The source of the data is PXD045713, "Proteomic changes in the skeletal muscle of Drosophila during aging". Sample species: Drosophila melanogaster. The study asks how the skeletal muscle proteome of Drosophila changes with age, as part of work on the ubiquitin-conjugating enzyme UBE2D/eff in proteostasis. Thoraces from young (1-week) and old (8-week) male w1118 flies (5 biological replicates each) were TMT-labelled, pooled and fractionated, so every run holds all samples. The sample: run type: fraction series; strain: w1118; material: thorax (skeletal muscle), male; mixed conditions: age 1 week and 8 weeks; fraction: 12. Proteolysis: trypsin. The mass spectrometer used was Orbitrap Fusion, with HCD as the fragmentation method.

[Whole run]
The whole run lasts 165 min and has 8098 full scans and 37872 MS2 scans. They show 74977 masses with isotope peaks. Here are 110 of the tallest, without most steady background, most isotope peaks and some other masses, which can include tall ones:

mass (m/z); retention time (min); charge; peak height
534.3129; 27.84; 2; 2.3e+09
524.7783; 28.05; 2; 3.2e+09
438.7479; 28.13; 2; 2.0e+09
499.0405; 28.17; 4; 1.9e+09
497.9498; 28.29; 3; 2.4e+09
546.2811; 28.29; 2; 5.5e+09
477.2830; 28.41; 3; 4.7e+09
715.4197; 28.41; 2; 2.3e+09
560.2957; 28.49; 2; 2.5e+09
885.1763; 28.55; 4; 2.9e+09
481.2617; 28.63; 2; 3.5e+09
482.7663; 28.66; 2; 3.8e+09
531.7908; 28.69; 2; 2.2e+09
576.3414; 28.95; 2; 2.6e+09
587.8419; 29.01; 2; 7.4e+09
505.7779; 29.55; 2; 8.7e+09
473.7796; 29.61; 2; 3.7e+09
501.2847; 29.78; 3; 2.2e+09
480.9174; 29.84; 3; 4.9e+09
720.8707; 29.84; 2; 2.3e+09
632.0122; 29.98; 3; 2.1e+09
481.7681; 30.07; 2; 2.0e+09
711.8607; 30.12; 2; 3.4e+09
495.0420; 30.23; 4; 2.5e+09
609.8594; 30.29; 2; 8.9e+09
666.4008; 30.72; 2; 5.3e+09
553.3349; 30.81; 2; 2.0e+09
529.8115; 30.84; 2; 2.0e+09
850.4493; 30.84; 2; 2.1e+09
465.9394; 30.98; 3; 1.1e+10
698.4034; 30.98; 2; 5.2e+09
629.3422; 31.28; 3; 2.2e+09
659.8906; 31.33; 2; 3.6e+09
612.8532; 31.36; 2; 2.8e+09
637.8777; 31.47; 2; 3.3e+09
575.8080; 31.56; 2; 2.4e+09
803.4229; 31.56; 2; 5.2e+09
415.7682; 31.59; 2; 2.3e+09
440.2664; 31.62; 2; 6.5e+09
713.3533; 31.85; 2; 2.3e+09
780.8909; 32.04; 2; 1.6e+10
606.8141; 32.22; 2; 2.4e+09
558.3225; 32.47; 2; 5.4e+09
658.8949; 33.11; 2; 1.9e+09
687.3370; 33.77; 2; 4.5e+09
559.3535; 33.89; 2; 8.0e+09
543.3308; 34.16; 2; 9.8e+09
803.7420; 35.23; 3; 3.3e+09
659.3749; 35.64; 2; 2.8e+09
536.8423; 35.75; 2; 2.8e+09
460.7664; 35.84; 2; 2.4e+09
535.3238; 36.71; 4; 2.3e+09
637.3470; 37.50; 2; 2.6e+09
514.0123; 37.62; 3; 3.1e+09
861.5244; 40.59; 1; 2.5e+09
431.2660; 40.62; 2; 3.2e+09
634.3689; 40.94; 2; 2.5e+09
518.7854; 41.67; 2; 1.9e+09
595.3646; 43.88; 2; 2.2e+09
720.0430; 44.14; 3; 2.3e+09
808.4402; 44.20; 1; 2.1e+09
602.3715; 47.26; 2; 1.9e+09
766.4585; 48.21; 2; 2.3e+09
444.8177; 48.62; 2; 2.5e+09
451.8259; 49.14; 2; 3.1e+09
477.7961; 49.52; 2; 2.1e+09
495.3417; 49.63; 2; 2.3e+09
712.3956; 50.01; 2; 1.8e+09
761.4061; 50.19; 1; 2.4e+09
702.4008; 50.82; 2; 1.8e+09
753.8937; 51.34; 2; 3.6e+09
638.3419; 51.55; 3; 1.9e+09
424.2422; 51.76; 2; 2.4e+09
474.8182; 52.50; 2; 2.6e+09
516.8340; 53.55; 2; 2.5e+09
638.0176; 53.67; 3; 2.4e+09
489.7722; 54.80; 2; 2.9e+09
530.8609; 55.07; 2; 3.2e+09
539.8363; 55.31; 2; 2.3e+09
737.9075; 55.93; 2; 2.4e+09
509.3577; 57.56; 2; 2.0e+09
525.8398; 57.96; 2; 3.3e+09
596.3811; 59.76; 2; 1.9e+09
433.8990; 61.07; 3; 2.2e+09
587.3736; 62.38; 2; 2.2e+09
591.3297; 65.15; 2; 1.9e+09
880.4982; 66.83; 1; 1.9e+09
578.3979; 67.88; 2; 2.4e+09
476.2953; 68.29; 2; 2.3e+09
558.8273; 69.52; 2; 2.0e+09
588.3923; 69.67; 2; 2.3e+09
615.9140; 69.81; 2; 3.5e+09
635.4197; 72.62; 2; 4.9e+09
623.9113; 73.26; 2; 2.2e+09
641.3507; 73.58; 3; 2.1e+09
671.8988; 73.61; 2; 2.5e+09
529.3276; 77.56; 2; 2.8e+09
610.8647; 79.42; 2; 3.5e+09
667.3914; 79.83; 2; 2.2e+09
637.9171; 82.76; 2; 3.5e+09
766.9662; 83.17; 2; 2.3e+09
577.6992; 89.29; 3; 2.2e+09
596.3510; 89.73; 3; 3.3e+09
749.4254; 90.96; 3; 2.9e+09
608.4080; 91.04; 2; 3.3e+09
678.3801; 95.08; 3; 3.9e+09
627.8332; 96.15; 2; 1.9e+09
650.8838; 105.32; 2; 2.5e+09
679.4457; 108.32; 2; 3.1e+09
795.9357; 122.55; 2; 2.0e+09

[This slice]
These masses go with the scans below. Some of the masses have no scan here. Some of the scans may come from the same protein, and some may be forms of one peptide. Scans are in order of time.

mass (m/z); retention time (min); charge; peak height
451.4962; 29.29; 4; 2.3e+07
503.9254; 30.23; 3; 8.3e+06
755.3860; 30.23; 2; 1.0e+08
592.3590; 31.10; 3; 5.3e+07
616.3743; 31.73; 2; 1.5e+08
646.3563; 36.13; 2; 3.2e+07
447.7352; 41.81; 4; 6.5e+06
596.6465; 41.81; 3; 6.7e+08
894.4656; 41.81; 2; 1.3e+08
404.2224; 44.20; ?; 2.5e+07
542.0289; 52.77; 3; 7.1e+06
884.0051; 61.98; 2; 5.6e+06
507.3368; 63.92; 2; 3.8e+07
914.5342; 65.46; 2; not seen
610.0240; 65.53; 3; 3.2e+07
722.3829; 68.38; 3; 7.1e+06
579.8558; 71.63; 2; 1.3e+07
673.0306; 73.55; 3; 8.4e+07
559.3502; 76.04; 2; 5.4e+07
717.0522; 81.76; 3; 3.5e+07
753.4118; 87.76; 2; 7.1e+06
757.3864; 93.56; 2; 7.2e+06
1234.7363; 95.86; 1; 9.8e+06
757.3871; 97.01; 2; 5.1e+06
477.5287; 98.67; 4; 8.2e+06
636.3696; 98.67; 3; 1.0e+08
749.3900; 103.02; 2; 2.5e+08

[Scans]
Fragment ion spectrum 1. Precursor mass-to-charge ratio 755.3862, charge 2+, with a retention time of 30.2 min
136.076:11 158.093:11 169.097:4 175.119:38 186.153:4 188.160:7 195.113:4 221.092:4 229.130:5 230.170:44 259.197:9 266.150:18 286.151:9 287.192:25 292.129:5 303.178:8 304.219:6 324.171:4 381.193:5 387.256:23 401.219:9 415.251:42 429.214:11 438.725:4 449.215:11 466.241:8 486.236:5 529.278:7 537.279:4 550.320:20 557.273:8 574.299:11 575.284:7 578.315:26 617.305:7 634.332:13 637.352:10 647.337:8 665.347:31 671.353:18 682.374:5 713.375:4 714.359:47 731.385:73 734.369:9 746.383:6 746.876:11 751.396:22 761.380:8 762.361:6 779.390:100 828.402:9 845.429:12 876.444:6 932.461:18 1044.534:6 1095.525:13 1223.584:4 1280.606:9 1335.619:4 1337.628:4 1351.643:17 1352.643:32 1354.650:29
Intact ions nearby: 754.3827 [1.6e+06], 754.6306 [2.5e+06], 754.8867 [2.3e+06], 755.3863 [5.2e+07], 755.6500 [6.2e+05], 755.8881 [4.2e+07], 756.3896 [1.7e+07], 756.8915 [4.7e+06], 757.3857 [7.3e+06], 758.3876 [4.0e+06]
Interpreted peaks:
136.076: immonium Y
158.093: y1-NH3
169.097: internal PA
175.119: y1
195.113: internal PP
221.092: internal YG
229.130: y2-NH3
230.170: cleaved tag
259.197: a1
266.150: internal PPA
286.151: y3-NH3
287.192: b1
292.129: internal QY
303.178: y3
387.256: a2
415.251: b2
429.214: internal PPAY
449.215: y4-NH3
466.241: y4
486.236: internal PPAYG
537.279: y5
550.320: a3
557.273: internal PPAYGA
578.315: b3
617.305: y6-NH3
634.332: y6
637.352: a4
647.337: b4-H2O
665.347: b4
714.359: y7-NH3
731.385: y7
746.383: precursor-H2O++
746.876: precursor-NH3++
751.396: a5
761.380: b5-H2O
762.361: b5-NH3
779.390: b5
828.402: y8-NH3
845.429: y8
876.444: b6
932.461: y9
1044.534: b8
1095.525: y10
1223.584: y11
Top hit: [+229.1629]-GQYSNPPAYGAR
Confidence in the match: 99%

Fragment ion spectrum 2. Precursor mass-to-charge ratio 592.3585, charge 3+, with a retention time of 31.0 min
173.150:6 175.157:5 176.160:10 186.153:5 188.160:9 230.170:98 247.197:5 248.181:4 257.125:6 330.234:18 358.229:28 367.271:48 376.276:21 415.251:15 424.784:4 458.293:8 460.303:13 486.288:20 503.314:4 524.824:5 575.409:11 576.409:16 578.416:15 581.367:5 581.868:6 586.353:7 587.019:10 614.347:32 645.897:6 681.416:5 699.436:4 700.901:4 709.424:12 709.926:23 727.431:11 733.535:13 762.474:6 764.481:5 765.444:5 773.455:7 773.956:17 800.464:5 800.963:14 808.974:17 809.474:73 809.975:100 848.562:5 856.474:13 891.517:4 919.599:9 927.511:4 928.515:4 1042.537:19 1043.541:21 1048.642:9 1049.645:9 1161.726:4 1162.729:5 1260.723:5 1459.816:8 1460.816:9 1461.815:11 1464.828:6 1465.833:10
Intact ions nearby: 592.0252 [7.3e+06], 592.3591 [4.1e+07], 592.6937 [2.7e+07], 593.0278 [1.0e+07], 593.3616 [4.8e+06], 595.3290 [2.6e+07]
Interpreted peaks:
230.170: cleaved tag
257.125: internal GAQ
330.234: a1
358.229: b1
367.271: y2++
376.276: y1
415.251: b2
424.784: y3++
458.293: a3
460.303: y4++
486.288: b3
524.824: y5++
581.367: y6++
581.868: y6++ M+1
586.353: precursor-H2O+++
614.347: b4
699.436: a5
709.424: y9++
727.431: b5
733.535: y2
848.562: y3
856.474: b6
919.599: y4
927.511: b7
928.515: b7 M+1
1042.537: b8
1043.541: b8 M+1
1048.642: y5
1049.645: y5 M+1
1161.726: y6
1162.729: y6 M+1
Top hit: [+229.1629]-QGAQIEADK[+229.1629]K[+229.1629]
Confidence in the match: 99%

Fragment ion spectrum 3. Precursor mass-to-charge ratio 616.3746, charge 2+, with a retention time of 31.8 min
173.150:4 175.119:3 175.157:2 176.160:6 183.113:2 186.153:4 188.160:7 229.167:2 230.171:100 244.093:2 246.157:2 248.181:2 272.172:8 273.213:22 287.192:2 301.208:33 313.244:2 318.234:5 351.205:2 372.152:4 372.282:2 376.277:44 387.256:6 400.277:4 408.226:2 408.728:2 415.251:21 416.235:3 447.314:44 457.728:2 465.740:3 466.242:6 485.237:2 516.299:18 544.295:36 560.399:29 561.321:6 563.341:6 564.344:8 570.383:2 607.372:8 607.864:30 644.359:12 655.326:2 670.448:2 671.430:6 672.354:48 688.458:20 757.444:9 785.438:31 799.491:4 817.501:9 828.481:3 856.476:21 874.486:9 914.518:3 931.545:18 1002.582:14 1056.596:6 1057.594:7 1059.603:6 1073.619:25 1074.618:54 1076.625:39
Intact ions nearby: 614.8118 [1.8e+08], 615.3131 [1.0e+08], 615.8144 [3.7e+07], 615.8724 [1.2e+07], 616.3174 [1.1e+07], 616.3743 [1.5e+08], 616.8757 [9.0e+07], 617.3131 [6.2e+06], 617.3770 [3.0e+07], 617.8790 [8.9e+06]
Interpreted peaks:
230.171: cleaved tag
244.093: internal NE
273.213: a1
301.208: b1
372.152: internal NEQ
376.277: y1
387.256: a2
415.251: b2
447.314: y2
485.237: internal NEQL
516.299: a3
544.295: b3
560.399: y3
607.372: precursor-H2O++
607.864: precursor-NH3++
644.359: a4
655.326: b4-NH3
670.448: y4-H2O
671.430: y4-NH3
672.354: b4
688.458: y4
757.444: a5
785.438: b5
799.491: y5-H2O
817.501: y5
828.481: a6
856.476: b6
914.518: y6-NH3
931.545: y6
Top hit: [+229.1629]-ANEQLAK[+229.1629]
Confidence in the match: 99%

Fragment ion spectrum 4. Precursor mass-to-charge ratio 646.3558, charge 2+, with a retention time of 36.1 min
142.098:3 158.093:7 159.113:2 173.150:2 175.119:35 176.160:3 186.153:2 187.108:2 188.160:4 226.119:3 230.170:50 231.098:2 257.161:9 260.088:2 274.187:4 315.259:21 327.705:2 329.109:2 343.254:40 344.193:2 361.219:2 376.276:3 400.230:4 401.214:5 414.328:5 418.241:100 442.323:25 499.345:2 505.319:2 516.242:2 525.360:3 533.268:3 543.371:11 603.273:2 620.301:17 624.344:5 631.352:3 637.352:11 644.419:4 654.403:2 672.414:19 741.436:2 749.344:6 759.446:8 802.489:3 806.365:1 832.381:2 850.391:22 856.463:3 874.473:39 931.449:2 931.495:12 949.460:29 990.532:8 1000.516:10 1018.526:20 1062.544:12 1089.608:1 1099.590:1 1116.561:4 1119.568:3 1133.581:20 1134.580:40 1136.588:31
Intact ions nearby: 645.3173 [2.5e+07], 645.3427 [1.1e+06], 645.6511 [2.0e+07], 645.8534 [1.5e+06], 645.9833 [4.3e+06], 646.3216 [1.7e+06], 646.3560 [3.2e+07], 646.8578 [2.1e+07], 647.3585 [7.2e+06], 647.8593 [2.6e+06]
Interpreted peaks:
158.093: y1-NH3
159.113: internal SV-CO
175.119: y1
187.108: internal SV
230.170: cleaved tag
231.098: internal TE
257.161: y2-NH3
260.088: internal SDG
274.187: y2
315.259: a1
343.254: b1
344.193: y3-NH3
361.219: y3
400.230: y4-H2O
401.214: y4-NH3
414.328: a2
418.241: y4
442.323: b2
516.242: y5-NH3
525.360: b3-H2O
533.268: y5
543.371: b3
603.273: y6-NH3
620.301: y6
637.352: precursor-H2O++
644.419: a4
654.403: b4-H2O
672.414: b4
741.436: b5-H2O
749.344: y7
759.446: b5
832.381: y8-H2O
850.391: y8
856.463: b6-H2O
874.473: b6
931.449: y9-H2O
931.495: b7
949.460: y9
990.532: a8
1000.516: b8-H2O
1018.526: b8
1099.590: b9-H2O
Top hit: [+229.1629]-LVTESDGSVR
Confidence in the match: 99%

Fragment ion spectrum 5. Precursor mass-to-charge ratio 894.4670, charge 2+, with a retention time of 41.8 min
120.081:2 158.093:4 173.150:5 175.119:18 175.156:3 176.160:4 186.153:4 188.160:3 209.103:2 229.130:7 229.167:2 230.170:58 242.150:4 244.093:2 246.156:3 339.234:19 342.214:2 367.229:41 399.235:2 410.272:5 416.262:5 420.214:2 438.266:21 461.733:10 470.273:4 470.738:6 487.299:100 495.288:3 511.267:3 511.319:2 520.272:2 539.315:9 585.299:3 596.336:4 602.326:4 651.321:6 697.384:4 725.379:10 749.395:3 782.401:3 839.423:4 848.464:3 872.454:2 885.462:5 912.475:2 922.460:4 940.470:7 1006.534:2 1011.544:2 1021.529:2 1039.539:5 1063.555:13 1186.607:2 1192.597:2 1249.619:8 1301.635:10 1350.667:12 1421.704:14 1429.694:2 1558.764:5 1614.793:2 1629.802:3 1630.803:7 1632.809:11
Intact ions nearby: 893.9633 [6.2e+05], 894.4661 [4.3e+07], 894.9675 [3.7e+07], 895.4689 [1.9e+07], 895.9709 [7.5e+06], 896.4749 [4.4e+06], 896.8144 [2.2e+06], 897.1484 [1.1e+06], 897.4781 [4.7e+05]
Interpreted peaks:
120.081: immonium F
158.093: y1-NH3
175.119: y1
229.130: y2-NH3
230.170: cleaved tag
242.150: internal AGL
244.093: internal GEG
246.156: y2
339.234: a1
342.214: y3-NH3
367.229: b1
399.235: y4-NH3
410.272: a2
416.262: y4
438.266: b2
461.733: b8-H2O++
470.273: y5-NH3
470.738: b8++
487.299: y5
511.267: b9-H2O++
511.319: a3
520.272: b9++
539.315: b3
585.299: y6-NH3
596.336: b4
602.326: y6
651.321: b11++
697.384: a5
725.379: b5
749.395: y7
782.401: b6
839.423: b7
848.464: y8
885.462: precursor-H2O++
912.475: a8
922.460: b8-H2O
940.470: b8
1006.534: y10
1011.544: a9
1021.529: b9-H2O
1039.539: b9
1063.555: y11
1186.607: b10
1192.597: y12
1249.619: y13
1301.635: b11
1350.667: y14
1421.704: y15
1429.694: b13
Top hit: [+229.1629]-HATGEGGTVFDAGLAR
Confidence in the match: 99%

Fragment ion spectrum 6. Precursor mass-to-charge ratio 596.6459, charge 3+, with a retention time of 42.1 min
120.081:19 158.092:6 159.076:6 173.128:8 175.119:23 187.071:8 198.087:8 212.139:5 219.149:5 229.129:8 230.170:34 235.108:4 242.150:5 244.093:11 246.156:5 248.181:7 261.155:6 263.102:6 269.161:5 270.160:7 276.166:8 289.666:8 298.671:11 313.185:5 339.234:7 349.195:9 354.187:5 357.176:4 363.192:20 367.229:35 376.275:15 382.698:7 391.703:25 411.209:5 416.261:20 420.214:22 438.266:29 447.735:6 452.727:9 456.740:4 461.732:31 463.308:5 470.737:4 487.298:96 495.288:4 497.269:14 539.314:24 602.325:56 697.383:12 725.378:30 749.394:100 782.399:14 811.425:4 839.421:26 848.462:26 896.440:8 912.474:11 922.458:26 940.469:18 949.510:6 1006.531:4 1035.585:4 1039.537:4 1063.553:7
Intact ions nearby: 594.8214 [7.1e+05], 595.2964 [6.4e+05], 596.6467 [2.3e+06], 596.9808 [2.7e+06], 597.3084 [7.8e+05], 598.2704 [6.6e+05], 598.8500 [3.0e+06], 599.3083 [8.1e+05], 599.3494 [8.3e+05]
Same neutral mass as scan 5, at another charge and at about the same time. The peaks in common include that scan's y2, y4, y5, y6, y7, y8, y10 and y11.
Interpreted peaks:
120.081: immonium F
158.092: y1-NH3
159.076: internal TG
175.119: y1
187.071: internal GE
229.129: y2-NH3
230.170: cleaved tag
235.108: internal FD-CO
242.150: internal AGL
244.093: internal GEG
246.156: y2
261.155: b3-H2O++
263.102: internal FD
270.160: b3++
289.666: b4-H2O++
298.671: b4++
313.185: internal AGLA
339.234: a1
354.187: b5-H2O++
357.176: internal DAGL
363.192: b5++
367.229: b1
382.698: b6-H2O++
391.703: b6++
411.209: b7-H2O++
416.261: y4
420.214: b7++
438.266: b2
461.732: b8-H2O++
470.737: b8++
487.298: y5
539.314: b3
602.325: y6
697.383: a5
725.378: b5
749.394: y7
782.399: b6
811.425: a7
839.421: b7
848.462: y8
912.474: a8
922.458: b8-H2O
940.469: b8
949.510: y9
1006.531: y10
1039.537: b9
1063.553: y11
Top hit: [+229.1629]-HATGEGGTVFDAGLAR
Confidence in the match: 99%

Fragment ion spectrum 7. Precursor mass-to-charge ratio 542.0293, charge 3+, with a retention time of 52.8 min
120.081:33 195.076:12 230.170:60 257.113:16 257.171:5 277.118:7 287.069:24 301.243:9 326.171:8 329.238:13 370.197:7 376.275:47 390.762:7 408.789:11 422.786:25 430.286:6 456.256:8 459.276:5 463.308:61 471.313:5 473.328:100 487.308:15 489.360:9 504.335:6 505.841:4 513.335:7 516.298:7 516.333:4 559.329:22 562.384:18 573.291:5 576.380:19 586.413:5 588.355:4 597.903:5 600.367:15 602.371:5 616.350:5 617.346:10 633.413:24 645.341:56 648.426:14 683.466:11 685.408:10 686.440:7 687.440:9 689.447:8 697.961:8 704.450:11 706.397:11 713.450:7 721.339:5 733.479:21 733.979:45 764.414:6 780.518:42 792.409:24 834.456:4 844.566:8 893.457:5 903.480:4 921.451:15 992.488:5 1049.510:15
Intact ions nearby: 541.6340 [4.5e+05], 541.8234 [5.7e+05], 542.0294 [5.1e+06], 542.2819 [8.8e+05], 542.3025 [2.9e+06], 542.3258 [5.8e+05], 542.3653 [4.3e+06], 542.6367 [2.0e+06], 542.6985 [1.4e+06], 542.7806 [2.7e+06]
Interpreted peaks:
230.170: cleaved tag
301.243: a1
329.238: b1
376.275: y1
390.762: y5++
422.786: b4++
430.286: b2
471.313: b5++
473.328: y2
487.308: b3
516.333: internal TGK[+229.1629]
576.380: b7++
586.413: y3
597.903: y7++
648.426: y8++
683.466: y4
780.518: y5
844.566: b4
Top hit: [+229.1629]-VTGK[+229.1629]PPLPK[+229.1629]
Confidence in the match: 99%

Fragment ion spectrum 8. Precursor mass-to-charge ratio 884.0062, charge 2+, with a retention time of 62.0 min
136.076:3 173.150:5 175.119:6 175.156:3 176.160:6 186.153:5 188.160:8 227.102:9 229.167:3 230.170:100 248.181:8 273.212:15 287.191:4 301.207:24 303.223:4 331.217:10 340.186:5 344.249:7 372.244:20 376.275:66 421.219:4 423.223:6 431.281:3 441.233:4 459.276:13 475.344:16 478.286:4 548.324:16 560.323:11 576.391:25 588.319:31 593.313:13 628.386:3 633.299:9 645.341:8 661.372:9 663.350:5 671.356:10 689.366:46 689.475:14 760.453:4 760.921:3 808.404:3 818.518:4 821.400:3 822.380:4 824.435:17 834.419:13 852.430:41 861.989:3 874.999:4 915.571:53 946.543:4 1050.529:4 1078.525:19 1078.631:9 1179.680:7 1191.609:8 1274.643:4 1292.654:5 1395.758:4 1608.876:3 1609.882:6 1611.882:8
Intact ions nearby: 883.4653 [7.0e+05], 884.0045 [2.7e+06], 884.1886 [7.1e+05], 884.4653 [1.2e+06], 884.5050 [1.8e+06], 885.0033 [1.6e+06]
Interpreted peaks:
136.076: immonium Y
227.102: internal PE
230.170: cleaved tag
273.212: a1
301.207: b1
340.186: internal PEI
344.249: a2
372.244: b2
376.275: y1
431.281: a3
441.233: internal PEIT
459.276: b3
475.344: y2
560.323: a4
576.391: y3
588.319: b4
661.372: a5
671.356: b5-H2O
689.366: b5
689.475: y4
818.518: y5
824.435: a6
834.419: b6-H2O
852.430: b6
874.999: precursor-H2O++
915.571: y6
1050.529: a8
1078.525: b8
1078.631: y7
1179.680: y8
1191.609: b9
1274.643: b10-H2O
1292.654: b10
1395.758: y10
Top hit: [+229.1629]-AASETYPEITVK[+229.1629]
Confidence in the match: 90%
Likely co-fragmented peptide: [+229.1629]-TFDNDGLIDGDK[+229.1629] (2+, m/z 884.46): b2 478.286, y3 548.324, b3 593.313, y4 663.350, b5 822.380, y7 946.543

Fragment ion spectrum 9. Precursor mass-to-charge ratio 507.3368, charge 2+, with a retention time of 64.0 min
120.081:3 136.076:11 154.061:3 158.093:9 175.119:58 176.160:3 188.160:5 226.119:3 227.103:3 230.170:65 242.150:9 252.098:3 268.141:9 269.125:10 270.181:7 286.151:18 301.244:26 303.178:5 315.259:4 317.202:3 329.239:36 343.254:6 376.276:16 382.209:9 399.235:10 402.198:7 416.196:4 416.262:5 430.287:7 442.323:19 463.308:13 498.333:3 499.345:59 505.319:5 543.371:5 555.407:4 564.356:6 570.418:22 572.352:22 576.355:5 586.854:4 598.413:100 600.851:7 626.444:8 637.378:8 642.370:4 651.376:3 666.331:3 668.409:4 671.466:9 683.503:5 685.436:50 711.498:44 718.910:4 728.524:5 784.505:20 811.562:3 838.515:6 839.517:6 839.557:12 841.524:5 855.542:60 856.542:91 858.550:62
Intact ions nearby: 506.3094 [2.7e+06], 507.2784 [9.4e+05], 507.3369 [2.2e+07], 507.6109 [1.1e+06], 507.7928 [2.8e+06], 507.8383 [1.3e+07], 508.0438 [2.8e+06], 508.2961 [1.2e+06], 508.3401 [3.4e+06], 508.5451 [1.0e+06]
Interpreted peaks:
158.093: y1-NH3
175.119: y1
230.170: cleaved tag
242.150: internal LQ
270.181: internal LGV
286.151: y2-NH3
301.244: a1
303.178: y2
329.239: b1
399.235: y3-NH3
416.262: y3
442.323: b2
498.333: precursor-H2O++
499.345: b3
570.418: a4
572.352: y5
598.413: b4
668.409: y6-NH3
683.503: a5
685.436: y6
711.498: b5
811.562: a6
839.557: b6
Top hit: [+229.1629]-VLGVLQR
Confidence in the match: 99%

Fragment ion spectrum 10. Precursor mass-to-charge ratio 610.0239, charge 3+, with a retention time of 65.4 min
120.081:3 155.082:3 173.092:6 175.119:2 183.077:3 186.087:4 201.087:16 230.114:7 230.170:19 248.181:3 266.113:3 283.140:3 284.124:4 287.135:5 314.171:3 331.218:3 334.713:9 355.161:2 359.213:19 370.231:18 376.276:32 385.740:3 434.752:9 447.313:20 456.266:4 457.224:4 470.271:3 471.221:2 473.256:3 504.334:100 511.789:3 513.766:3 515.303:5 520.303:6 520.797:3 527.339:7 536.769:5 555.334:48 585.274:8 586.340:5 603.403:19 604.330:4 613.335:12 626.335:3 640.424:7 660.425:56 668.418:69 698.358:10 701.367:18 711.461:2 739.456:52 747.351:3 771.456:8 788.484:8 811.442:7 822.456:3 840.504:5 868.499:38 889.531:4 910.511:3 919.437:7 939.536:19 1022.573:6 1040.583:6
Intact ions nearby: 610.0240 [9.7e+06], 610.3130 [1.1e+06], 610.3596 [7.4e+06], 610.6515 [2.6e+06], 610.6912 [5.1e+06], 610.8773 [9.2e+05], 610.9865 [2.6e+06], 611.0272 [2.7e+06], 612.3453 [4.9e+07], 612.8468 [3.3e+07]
Interpreted peaks:
155.082: internal AT-H2O
173.092: internal AT
183.077: internal AE-H2O
186.087: internal QG
201.087: internal AE
230.114: internal TQ
230.170: cleaved tag
287.135: internal TQG
314.171: internal IAE
331.218: a1
359.213: b1
376.276: y1
447.313: y2
456.266: b2
504.334: y3
527.339: a3
555.334: b3
603.403: y4
640.424: a4
660.425: y5
668.418: b4
711.461: a5
739.456: b5
771.456: y6-NH3
788.484: y6
840.504: a6
868.499: b6
889.531: y7
939.536: b7
1022.573: b8-H2O
1040.583: b8
Top hit: [+229.1629]-EPVIAEATQGVGAK[+229.1629]
Confidence in the match: 99%

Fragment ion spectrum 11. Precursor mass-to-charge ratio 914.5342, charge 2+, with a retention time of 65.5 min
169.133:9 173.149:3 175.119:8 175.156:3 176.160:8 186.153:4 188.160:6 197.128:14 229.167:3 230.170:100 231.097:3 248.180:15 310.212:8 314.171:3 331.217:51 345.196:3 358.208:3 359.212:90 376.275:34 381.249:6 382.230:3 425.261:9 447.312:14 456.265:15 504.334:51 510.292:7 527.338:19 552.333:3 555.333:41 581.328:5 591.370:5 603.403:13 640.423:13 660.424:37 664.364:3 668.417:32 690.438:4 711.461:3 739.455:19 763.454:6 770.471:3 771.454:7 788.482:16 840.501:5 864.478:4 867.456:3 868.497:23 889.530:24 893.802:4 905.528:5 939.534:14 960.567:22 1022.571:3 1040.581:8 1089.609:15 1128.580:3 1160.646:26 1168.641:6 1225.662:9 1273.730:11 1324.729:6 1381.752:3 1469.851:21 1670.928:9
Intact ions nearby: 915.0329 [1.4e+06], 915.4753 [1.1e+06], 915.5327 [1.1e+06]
Same neutral mass as scan 10, in a different charge state and at about the same time. The peaks in common include scan 10's b8, y1, y2, y3, y4, y5, y6 and y7.
Interpreted peaks:
169.133: internal PV-CO
197.128: internal PV
230.170: cleaved tag
310.212: internal PVI
314.171: internal IAE
331.217: a1
359.212: b1
376.275: y1
381.249: internal PVIA
447.312: y2
456.265: b2
504.334: y3
510.292: internal PVIAE
527.338: a3
555.333: b3
581.328: internal PVIAEA
603.403: y4
640.423: a4
660.424: y5
668.417: b4
711.461: a5
739.455: b5
771.454: y6-NH3
788.482: y6
840.501: a6
868.497: b6
889.530: y7
905.528: precursor-H2O++
939.534: b7
960.567: y8
1022.571: b8-H2O
1040.581: b8
1089.609: y9
1160.646: y10
1168.641: b9
1225.662: b10
1273.730: y11
1324.729: b11
1381.752: b12
1469.851: y13
Top hit: [+229.1629]-EPVIAEATQGVGAK[+229.1629]
Confidence in the match: 99%

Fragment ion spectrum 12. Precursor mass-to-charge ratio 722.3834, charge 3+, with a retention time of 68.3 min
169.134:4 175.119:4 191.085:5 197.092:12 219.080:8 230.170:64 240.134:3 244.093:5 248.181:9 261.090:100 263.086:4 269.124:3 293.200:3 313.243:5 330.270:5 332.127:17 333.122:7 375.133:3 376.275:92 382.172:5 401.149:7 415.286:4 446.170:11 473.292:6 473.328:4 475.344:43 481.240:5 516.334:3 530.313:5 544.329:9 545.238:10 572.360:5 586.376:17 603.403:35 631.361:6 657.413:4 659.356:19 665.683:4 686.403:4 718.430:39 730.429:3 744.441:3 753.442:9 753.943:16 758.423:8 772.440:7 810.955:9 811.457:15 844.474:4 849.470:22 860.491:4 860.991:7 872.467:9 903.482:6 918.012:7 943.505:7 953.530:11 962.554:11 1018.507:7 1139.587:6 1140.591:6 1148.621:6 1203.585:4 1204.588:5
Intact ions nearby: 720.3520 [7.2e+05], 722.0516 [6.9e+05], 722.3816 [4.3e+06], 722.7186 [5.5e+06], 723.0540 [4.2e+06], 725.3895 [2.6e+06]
Interpreted peaks:
191.085: internal M[+15.9949]A-CO
197.092: b2-CH4SO
219.080: internal M[+15.9949]A
230.170: cleaved tag
244.093: internal DQ
261.090: b2
332.127: b3
333.122: internal M[+15.9949]AN
375.133: internal MDQ
376.275: y1
382.172: b4-CH4SO
415.286: internal K[+229.1629]G
446.170: b4
473.292: internal DK[+229.1629]
475.344: y2
481.240: b5-CH4SO
530.313: internal DK[+229.1629]G
544.329: internal K[+229.1629]GE
545.238: b5
572.360: internal VDK[+229.1629]
586.376: y3-NH3
603.403: y3
657.413: internal K[+229.1629]GEL
659.356: internal DK[+229.1629]GE
686.403: internal NVDK[+229.1629]
718.430: y4
744.441: y9-H2O++
753.442: y9++
753.943: y9++ M+1
810.955: y10++
811.457: y10++ M+1
849.470: y5
860.491: y11++
860.991: y11++ M+1
953.530: b7-CH4SO
962.554: y6
1139.587: b9-CH4SO
1140.591: b9-CH4SO M+1
1148.621: y8
1203.585: b9
1204.588: b9 M+1
Top hit: [+42.0106]-AM[+15.9949]ANVDK[+229.1629]GELMDQVK[+229.1629]
Confidence in the match: 99%

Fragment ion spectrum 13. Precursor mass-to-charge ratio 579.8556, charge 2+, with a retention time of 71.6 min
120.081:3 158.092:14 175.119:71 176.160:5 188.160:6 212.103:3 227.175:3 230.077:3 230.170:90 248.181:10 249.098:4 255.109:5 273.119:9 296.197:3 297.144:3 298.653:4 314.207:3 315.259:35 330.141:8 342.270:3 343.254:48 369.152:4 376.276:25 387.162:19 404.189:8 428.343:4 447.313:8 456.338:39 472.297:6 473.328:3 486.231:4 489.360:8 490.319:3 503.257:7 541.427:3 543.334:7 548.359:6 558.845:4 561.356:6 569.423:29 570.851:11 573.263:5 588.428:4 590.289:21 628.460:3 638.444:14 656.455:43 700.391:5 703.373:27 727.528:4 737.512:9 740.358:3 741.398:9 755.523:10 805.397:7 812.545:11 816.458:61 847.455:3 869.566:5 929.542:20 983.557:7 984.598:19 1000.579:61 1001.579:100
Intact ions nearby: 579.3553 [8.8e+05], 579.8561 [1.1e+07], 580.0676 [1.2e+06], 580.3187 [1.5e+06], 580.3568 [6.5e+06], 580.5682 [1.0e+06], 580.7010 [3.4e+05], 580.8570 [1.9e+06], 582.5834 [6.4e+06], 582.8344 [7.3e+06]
Interpreted peaks:
158.092: y1-NH3
175.119: y1
227.175: internal LL
230.077: internal GGD
230.170: cleaved tag
273.119: y2-NH3
296.197: internal LLS-H2O
314.207: internal LLS
315.259: a1
330.141: y3-NH3
343.254: b1
387.162: y4-NH3
404.189: y4
428.343: a2
456.338: b2
486.231: y5-NH3
503.257: y5
541.427: a3
569.423: b3
570.851: precursor-H2O++
573.263: y6-NH3
590.289: y6
628.460: a4
638.444: b4-H2O
656.455: b4
703.373: y7
727.528: a5
737.512: b5-H2O
755.523: b5
812.545: b6
816.458: y8
869.566: b7
984.598: b8
Top hit: [+229.1629]-ILLSVGGDR
Confidence in the match: 99%

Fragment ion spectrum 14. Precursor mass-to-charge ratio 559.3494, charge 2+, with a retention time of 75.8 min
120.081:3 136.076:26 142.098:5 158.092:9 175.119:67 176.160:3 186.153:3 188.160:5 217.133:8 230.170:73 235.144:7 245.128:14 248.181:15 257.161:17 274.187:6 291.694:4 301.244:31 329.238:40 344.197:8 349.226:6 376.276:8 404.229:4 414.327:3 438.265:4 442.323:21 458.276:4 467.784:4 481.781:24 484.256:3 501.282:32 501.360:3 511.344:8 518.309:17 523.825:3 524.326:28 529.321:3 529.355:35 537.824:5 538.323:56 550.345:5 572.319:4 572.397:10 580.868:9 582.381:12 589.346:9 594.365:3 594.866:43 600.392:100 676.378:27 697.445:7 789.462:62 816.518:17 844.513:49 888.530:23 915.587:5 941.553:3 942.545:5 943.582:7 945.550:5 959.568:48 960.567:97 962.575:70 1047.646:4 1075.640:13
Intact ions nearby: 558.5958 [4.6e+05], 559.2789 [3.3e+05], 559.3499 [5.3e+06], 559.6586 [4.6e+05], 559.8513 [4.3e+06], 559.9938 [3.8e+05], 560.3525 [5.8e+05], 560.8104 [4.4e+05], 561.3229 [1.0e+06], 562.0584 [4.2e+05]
Interpreted peaks:
120.081: immonium F
158.092: y1-NH3
175.119: y1
217.133: internal PF-CO
230.170: cleaved tag
245.128: internal PF
257.161: y2-NH3
274.187: y2
301.244: a1
329.238: b1
344.197: internal PFV
404.229: y3-NH3
414.327: a2
442.323: b2
501.282: y4-NH3
501.360: a3
511.344: b3-H2O
518.309: y4
529.355: b3
550.345: precursor-H2O++
572.319: y5-NH3
572.397: a4
582.381: b4-H2O
589.346: y5
600.392: b4
676.378: y6
697.445: b5
789.462: y7
816.518: a6
844.513: b6
915.587: a7
943.582: b7
Top hit: [+229.1629]-VLSAPFVR
Confidence in the match: 99%

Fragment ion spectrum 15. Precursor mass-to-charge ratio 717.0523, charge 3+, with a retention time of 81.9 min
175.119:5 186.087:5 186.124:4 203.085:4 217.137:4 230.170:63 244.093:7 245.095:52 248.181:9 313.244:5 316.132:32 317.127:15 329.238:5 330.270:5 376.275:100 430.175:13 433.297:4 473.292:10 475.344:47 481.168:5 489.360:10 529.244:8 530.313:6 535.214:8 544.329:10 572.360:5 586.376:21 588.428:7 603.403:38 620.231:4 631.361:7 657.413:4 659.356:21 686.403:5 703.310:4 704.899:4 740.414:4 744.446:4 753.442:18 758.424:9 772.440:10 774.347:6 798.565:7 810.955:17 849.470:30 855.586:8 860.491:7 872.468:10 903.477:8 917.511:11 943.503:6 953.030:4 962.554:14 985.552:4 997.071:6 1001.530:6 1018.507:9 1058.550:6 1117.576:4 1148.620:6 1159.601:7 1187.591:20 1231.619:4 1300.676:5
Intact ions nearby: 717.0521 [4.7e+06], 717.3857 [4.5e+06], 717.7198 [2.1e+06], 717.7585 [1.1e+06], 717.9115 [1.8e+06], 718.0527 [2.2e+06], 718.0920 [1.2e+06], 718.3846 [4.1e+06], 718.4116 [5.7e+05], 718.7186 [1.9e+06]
Compared with scan 12, the neutral mass is about 15.99 Da lighter. Recurring here: scan 12's y2, y3, y5, y6, y8, y9++, y10++ and y11++. Moved by the same mass: scan 12's b2 to 245.095, b3 to 316.132, b4 to 430.175, b5 to 529.244, b9 to 1187.591.
Interpreted peaks:
186.087: internal AN
203.085: internal MA
230.170: cleaved tag
244.093: internal DQ
245.095: b2
316.132: b3
317.127: internal MAN
376.275: y1
430.175: b4
473.292: internal DK[+229.1629]
475.344: y2
529.244: b5
530.313: internal DK[+229.1629]G
544.329: internal K[+229.1629]GE
572.360: internal VDK[+229.1629]
586.376: y3-NH3
603.403: y3
657.413: internal K[+229.1629]GEL
659.356: internal DK[+229.1629]GE
686.403: internal NVDK[+229.1629]
753.442: y9++
810.955: y10++
849.470: y5
860.491: y11++
917.511: y12++
953.030: y13++
962.554: y6
1001.530: b7
1058.550: b8
1148.620: y8
1159.601: a9
1187.591: b9
1300.676: b10
Top hit: [+42.0106]-AMANVDK[+229.1629]GELMDQVK[+229.1629]
Confidence in the match: 99%

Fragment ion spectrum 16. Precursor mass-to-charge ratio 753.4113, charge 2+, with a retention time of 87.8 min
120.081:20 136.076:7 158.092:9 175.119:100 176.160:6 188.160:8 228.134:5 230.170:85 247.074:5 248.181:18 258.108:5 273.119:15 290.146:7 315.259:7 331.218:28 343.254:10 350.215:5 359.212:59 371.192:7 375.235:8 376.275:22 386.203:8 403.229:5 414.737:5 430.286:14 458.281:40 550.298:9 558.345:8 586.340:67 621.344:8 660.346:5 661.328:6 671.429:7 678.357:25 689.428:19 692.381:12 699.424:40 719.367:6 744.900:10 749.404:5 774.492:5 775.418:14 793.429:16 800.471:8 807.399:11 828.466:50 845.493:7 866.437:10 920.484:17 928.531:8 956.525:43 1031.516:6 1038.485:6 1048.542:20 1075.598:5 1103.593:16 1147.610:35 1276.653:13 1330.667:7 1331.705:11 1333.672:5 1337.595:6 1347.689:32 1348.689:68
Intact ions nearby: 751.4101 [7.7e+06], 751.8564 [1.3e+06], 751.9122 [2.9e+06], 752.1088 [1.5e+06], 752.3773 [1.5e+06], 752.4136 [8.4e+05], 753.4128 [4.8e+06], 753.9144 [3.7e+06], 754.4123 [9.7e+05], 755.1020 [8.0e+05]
Interpreted peaks:
120.081: immonium F
158.092: y1-NH3
175.119: y1
228.134: internal VQ
230.170: cleaved tag
258.108: internal EQ
273.119: y2-NH3
290.146: y2
331.218: a1
359.212: b1
371.192: internal QLE
386.203: y3-NH3
403.229: y3
430.286: a2
458.281: b2
550.298: y4
558.345: a3
586.340: b3
660.346: y5-H2O
661.328: y5-NH3
671.429: a4
678.357: y5
699.424: b4
744.900: precursor-NH3++
800.471: a5
807.399: y6
828.466: b5
920.484: y7
928.531: a6
956.525: b6
1031.516: y8-NH3
1048.542: y8
1075.598: a7
1103.593: b7
1147.610: y9
1331.705: b9
Top hit: [+229.1629]-EVQLEQFLDR
Confidence in the match: 99%

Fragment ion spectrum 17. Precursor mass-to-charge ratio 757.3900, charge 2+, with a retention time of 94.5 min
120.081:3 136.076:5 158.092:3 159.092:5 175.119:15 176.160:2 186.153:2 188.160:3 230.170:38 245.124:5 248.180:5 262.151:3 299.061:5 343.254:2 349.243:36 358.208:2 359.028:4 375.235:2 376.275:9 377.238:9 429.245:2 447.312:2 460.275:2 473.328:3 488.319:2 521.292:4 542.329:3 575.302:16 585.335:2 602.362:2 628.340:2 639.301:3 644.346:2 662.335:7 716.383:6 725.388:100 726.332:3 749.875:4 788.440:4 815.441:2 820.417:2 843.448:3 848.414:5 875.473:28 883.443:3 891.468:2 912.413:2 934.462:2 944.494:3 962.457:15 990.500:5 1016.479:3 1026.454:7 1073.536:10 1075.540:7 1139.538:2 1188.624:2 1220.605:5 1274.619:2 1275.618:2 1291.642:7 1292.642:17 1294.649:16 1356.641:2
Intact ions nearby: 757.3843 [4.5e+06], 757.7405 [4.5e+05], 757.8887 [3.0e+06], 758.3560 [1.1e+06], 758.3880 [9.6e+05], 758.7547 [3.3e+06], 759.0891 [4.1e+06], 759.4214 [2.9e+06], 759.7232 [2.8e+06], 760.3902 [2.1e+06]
Interpreted peaks:
120.081: immonium F
158.092: y1-NH3
159.092: immonium W
175.119: y1
230.170: cleaved tag
245.124: y2-NH3
262.151: y2
349.243: a1
358.208: y3-NH3
375.235: y3
377.238: b1
460.275: b2-CH4SO
488.319: y4
575.302: b3-CH4SO
585.335: y5-NH3
602.362: y5
639.301: b3
662.335: b4-CH4SO
725.388: precursor-CH4SO++
726.332: b4
788.440: y6
848.414: b5-CH4SO
875.473: y7
912.413: b5
962.457: b6-CH4SO
990.500: y8
1026.454: b6
1073.536: y9-CH4SO
1075.540: b7-CH4SO
1139.538: b7
1188.624: b8-CH4SO
Top hit: [+229.1629]-FM[+15.9949]DSWNLISR
Confidence in the match: 99%

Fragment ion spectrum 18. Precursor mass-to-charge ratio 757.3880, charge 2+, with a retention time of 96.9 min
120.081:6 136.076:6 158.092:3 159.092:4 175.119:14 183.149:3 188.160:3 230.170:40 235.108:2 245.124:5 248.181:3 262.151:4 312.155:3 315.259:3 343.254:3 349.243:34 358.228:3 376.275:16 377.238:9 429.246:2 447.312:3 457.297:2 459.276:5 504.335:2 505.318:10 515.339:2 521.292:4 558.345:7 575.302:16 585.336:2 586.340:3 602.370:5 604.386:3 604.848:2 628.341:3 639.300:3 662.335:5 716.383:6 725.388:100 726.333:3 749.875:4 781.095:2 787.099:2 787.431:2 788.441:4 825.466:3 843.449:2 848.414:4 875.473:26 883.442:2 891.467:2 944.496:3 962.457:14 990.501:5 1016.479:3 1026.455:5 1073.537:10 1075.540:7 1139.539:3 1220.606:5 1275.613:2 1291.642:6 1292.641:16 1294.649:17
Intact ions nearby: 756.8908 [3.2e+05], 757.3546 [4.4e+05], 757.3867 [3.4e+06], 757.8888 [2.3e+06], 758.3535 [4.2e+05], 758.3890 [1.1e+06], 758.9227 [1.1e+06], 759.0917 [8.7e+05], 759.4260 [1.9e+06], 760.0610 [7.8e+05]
The same precursor as scan 17, but 2 min later. Shared peaks include that scan's b4, b6, b7, y1, y2, y6, y7 and y8.
Interpreted peaks:
120.081: immonium F
158.092: y1-NH3
159.092: immonium W
175.119: y1
230.170: cleaved tag
245.124: y2-NH3
262.151: y2
349.243: a1
377.238: b1
575.302: b3-CH4SO
585.336: y5-NH3
639.300: b3
662.335: b4-CH4SO
725.388: precursor-CH4SO++
726.333: b4
788.441: y6
848.414: b5-CH4SO
875.473: y7
962.457: b6-CH4SO
990.501: y8
1026.455: b6
1073.537: y9-CH4SO
1075.540: b7-CH4SO
1139.539: b7
Top hit: [+229.1629]-FM[+15.9949]DSWNLISR
Confidence in the match: 99%

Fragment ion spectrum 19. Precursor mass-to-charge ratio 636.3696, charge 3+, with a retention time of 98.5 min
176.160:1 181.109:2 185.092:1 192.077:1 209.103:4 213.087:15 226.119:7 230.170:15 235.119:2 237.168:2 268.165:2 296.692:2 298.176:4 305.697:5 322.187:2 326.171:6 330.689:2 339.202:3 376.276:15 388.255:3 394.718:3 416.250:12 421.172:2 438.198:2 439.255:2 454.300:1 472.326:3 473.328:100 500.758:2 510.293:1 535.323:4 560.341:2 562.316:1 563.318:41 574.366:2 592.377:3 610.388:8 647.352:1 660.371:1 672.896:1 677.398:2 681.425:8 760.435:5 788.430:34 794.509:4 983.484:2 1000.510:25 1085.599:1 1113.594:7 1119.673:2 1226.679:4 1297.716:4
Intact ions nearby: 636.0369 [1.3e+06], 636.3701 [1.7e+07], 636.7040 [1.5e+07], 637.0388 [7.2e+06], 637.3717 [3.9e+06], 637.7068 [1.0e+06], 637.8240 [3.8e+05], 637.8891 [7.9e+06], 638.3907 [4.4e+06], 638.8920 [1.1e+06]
Interpreted peaks:
181.109: internal AH-CO
185.092: internal PD-CO
209.103: internal AH
213.087: internal PD
226.119: internal PQ
230.170: cleaved tag
235.119: internal HP
237.168: y2++
305.697: y3++
322.187: internal LAH
326.171: internal PDI
376.276: y1
388.255: a1
416.250: b1
438.198: internal PQPD
439.255: internal PDIL
454.300: y6++
473.328: y2
510.293: internal PDILA
535.323: a2
560.341: y8++
563.318: b2
592.377: y3-H2O
610.388: y3
647.352: internal PDILAH
660.371: b3
672.896: y10++
681.425: y4
760.435: a4
788.430: b4
794.509: y5
983.484: b6-NH3
1000.510: b6
1085.599: a7
1113.594: b7
1119.673: y8
1226.679: b8
1297.716: b9
Top hit: [+229.1629]-WFPQPDILAHPK[+229.1629]
Confidence in the match: 99%

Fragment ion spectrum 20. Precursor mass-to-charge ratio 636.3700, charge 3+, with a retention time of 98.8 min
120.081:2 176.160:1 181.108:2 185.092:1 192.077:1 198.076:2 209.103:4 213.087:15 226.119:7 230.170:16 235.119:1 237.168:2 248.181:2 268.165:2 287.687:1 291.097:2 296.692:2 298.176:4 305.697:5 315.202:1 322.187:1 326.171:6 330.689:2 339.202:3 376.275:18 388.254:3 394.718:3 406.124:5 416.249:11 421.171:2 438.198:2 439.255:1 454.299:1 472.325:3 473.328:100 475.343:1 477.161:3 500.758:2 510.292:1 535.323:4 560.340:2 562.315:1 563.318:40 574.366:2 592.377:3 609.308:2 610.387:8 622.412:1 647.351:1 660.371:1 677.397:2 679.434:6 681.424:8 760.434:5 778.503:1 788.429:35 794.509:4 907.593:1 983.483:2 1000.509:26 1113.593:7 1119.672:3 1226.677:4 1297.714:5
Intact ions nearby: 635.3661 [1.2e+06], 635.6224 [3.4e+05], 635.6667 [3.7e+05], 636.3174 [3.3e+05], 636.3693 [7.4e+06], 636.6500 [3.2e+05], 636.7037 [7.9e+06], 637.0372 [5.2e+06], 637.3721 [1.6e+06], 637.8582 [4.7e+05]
The same precursor as scan 19 and at about the same time. Shared peaks include scan 19's y2++, y3, y3++, y4, y5, y6++, y8 and y8++.
Interpreted peaks:
120.081: immonium F
181.108: internal AH-CO
185.092: internal PD-CO
209.103: internal AH
213.087: internal PD
226.119: internal PQ
230.170: cleaved tag
235.119: internal HP
237.168: y2++
305.697: y3++
322.187: internal LAH
326.171: internal PDI
376.275: y1
388.254: a1
416.249: b1
438.198: internal PQPD
439.255: internal PDIL
454.299: y6++
473.328: y2
510.292: internal PDILA
535.323: a2
560.340: y8++
563.318: b2
592.377: y3-H2O
610.387: y3
647.351: internal PDILAH
660.371: b3
681.424: y4
760.434: a4
788.429: b4
794.509: y5
907.593: y6
983.483: b6-NH3
1000.509: b6
1113.593: b7
1119.672: y8
1226.677: b8
1297.714: b9
Top hit: [+229.1629]-WFPQPDILAHPK[+229.1629]
Confidence in the match: 99%

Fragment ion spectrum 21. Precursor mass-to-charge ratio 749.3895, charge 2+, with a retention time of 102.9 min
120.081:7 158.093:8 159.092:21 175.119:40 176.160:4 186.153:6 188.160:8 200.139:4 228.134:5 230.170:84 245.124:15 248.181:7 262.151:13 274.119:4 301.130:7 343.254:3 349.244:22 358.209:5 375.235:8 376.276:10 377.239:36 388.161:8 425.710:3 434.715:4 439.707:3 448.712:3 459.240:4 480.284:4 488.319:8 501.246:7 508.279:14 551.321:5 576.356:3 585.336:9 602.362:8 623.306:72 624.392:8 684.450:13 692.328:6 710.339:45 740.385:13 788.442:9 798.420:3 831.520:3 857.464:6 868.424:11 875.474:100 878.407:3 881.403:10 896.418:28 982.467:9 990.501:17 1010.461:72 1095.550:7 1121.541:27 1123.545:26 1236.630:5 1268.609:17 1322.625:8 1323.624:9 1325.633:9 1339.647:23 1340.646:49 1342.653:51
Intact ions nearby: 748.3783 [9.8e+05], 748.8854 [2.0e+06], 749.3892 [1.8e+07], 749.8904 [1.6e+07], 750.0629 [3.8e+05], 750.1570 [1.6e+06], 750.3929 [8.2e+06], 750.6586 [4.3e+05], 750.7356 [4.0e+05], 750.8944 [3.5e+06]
Against scan 18, this peptide measures about 16.00 Da lighter. The peaks in common include that scan's b1, y1, y2, y6, y7 and y8. Moved by the same mass: scan 18's b3 to 623.306, b4 to 710.339, b6 to 1010.461, b7 to 1123.545.
Interpreted peaks:
120.081: immonium F
158.093: y1-NH3
159.092: immonium W
175.119: y1
200.139: internal NL-CO
228.134: internal NL
230.170: cleaved tag
245.124: y2-NH3
262.151: y2
274.119: internal SW
301.130: internal WN
349.244: a1
358.209: y3-NH3
375.235: y3
377.239: b1
388.161: internal SWN
480.284: a2
488.319: y4
501.246: internal SWNL
508.279: b2
585.336: y5-NH3
602.362: y5
623.306: b3
692.328: b4-H2O
710.339: b4
740.385: precursor-H2O++
788.442: y6
857.464: y7-H2O
868.424: a5
875.474: y7
878.407: b5-H2O
896.418: b5
982.467: a6
990.501: y8
1010.461: b6
1095.550: a7
1121.541: y9
1123.545: b7
1236.630: b8
Top hit: [+229.1629]-FMDSWNLISR
Confidence in the match: 99%

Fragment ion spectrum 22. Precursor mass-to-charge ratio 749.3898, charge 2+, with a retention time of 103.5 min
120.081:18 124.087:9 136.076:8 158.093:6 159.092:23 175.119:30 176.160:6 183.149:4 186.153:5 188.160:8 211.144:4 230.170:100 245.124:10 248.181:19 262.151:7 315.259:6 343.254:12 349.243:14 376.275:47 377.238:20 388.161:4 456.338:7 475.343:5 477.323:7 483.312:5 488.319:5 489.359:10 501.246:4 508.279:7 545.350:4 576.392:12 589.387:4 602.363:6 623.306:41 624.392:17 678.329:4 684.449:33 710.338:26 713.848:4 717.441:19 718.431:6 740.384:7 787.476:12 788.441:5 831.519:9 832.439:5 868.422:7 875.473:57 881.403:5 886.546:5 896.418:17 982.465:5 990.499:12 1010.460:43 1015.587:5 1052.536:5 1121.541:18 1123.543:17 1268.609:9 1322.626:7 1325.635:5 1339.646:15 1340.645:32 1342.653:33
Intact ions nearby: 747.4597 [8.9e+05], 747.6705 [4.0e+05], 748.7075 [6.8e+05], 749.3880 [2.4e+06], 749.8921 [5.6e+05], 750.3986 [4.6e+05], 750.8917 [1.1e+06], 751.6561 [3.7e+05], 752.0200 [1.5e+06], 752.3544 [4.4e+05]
The same precursor as scan 21. The peaks in common include that scan's y1, y2, y4, y5, y6, y7, y8 and y9.
Interpreted peaks:
120.081: immonium F
158.093: y1-NH3
159.092: immonium W
175.119: y1
230.170: cleaved tag
245.124: y2-NH3
262.151: y2
349.243: a1
377.238: b1
388.161: internal SWN
488.319: y4
501.246: internal SWNL
508.279: b2
602.363: y5
623.306: b3
710.338: b4
740.384: precursor-H2O++
788.441: y6
868.422: a5
875.473: y7
896.418: b5
982.465: a6
990.499: y8
1010.460: b6
1121.541: y9
1123.543: b7
Top hit: [+229.1629]-FMDSWNLISR
Confidence in the match: 99%

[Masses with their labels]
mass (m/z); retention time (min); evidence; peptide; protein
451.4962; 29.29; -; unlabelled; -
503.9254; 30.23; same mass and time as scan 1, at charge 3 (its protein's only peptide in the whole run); [+229.1629]-GQYSNPPAYGAR; Got1 (rests on one peptide)
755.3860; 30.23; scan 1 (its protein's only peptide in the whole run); [+229.1629]-GQYSNPPAYGAR; Got1 (rests on one peptide)
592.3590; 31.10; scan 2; [+229.1629]-QGAQIEADK[+229.1629]K[+229.1629]; Gart
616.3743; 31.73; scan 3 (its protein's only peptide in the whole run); [+229.1629]-ANEQLAK[+229.1629]; twf (rests on one peptide)
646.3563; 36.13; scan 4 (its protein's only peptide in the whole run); [+229.1629]-LVTESDGSVR; NO66 (rests on one peptide)
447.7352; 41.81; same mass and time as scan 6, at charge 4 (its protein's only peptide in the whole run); [+229.1629]-HATGEGGTVFDAGLAR; ND-B15 (rests on one peptide)
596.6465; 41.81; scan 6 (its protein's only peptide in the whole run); [+229.1629]-HATGEGGTVFDAGLAR; ND-B15 (rests on one peptide)
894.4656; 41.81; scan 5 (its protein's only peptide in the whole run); [+229.1629]-HATGEGGTVFDAGLAR; ND-B15 (rests on one peptide)
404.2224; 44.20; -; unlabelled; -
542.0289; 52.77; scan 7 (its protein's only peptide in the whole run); [+229.1629]-VTGK[+229.1629]PPLPK[+229.1629]; Uncharacterized protein, isoform K (M9PDE6) (rests on one peptide)
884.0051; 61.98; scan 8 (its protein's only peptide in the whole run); [+229.1629]-AASETYPEITVK[+229.1629]; Ada (rests on one peptide)
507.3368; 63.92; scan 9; [+229.1629]-VLGVLQR; Gart
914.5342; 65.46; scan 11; [+229.1629]-EPVIAEATQGVGAK[+229.1629]; Gart
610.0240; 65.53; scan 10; [+229.1629]-EPVIAEATQGVGAK[+229.1629]; Gart
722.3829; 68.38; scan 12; [+42.0106]-AM[+15.9949]ANVDK[+229.1629]GELMDQVK[+229.1629]; Mitochondrial import inner membrane translocase subunit (Q0E8V7)
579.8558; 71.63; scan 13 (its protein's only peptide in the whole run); [+229.1629]-ILLSVGGDR; Idgf1 (rests on one peptide)
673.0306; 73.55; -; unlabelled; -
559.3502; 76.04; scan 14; [+229.1629]-VLSAPFVR; Gart
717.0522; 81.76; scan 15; [+42.0106]-AMANVDK[+229.1629]GELMDQVK[+229.1629]; Mitochondrial import inner membrane translocase subunit (Q0E8V7)
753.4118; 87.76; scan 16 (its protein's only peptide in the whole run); [+229.1629]-EVQLEQFLDR; Ack (rests on one peptide)
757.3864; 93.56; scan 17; [+229.1629]-FM[+15.9949]DSWNLISR; Mitochondrial import inner membrane translocase subunit (Q0E8V7)
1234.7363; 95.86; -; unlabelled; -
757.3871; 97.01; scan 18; [+229.1629]-FM[+15.9949]DSWNLISR; Mitochondrial import inner membrane translocase subunit (Q0E8V7)
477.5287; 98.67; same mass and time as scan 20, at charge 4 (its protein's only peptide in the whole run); [+229.1629]-WFPQPDILAHPK[+229.1629]; Ugt35B1 (rests on one peptide)
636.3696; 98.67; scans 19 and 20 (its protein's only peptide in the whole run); [+229.1629]-WFPQPDILAHPK[+229.1629]; Ugt35B1 (rests on one peptide)
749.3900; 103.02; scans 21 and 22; [+229.1629]-FMDSWNLISR; Mitochondrial import inner membrane translocase subunit (Q0E8V7)

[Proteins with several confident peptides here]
- Scans 2, 9, 10, 11 and 14: 4 peptides of Trifunctional purine biosynthetic protein adenosine-3 (Gart, P00967). These scans cover residues 102-111, 493-506, 766-772 and 1246-1253 of its 1353 residues.
- Scans 12, 15, 17, 18, 21 and 22: 2 peptides of Mitochondrial import inner membrane translocase subunit (Dmel\CG34132, Q0E8V7). These scans cover residues 2-16 and 62-71 of its 84 residues.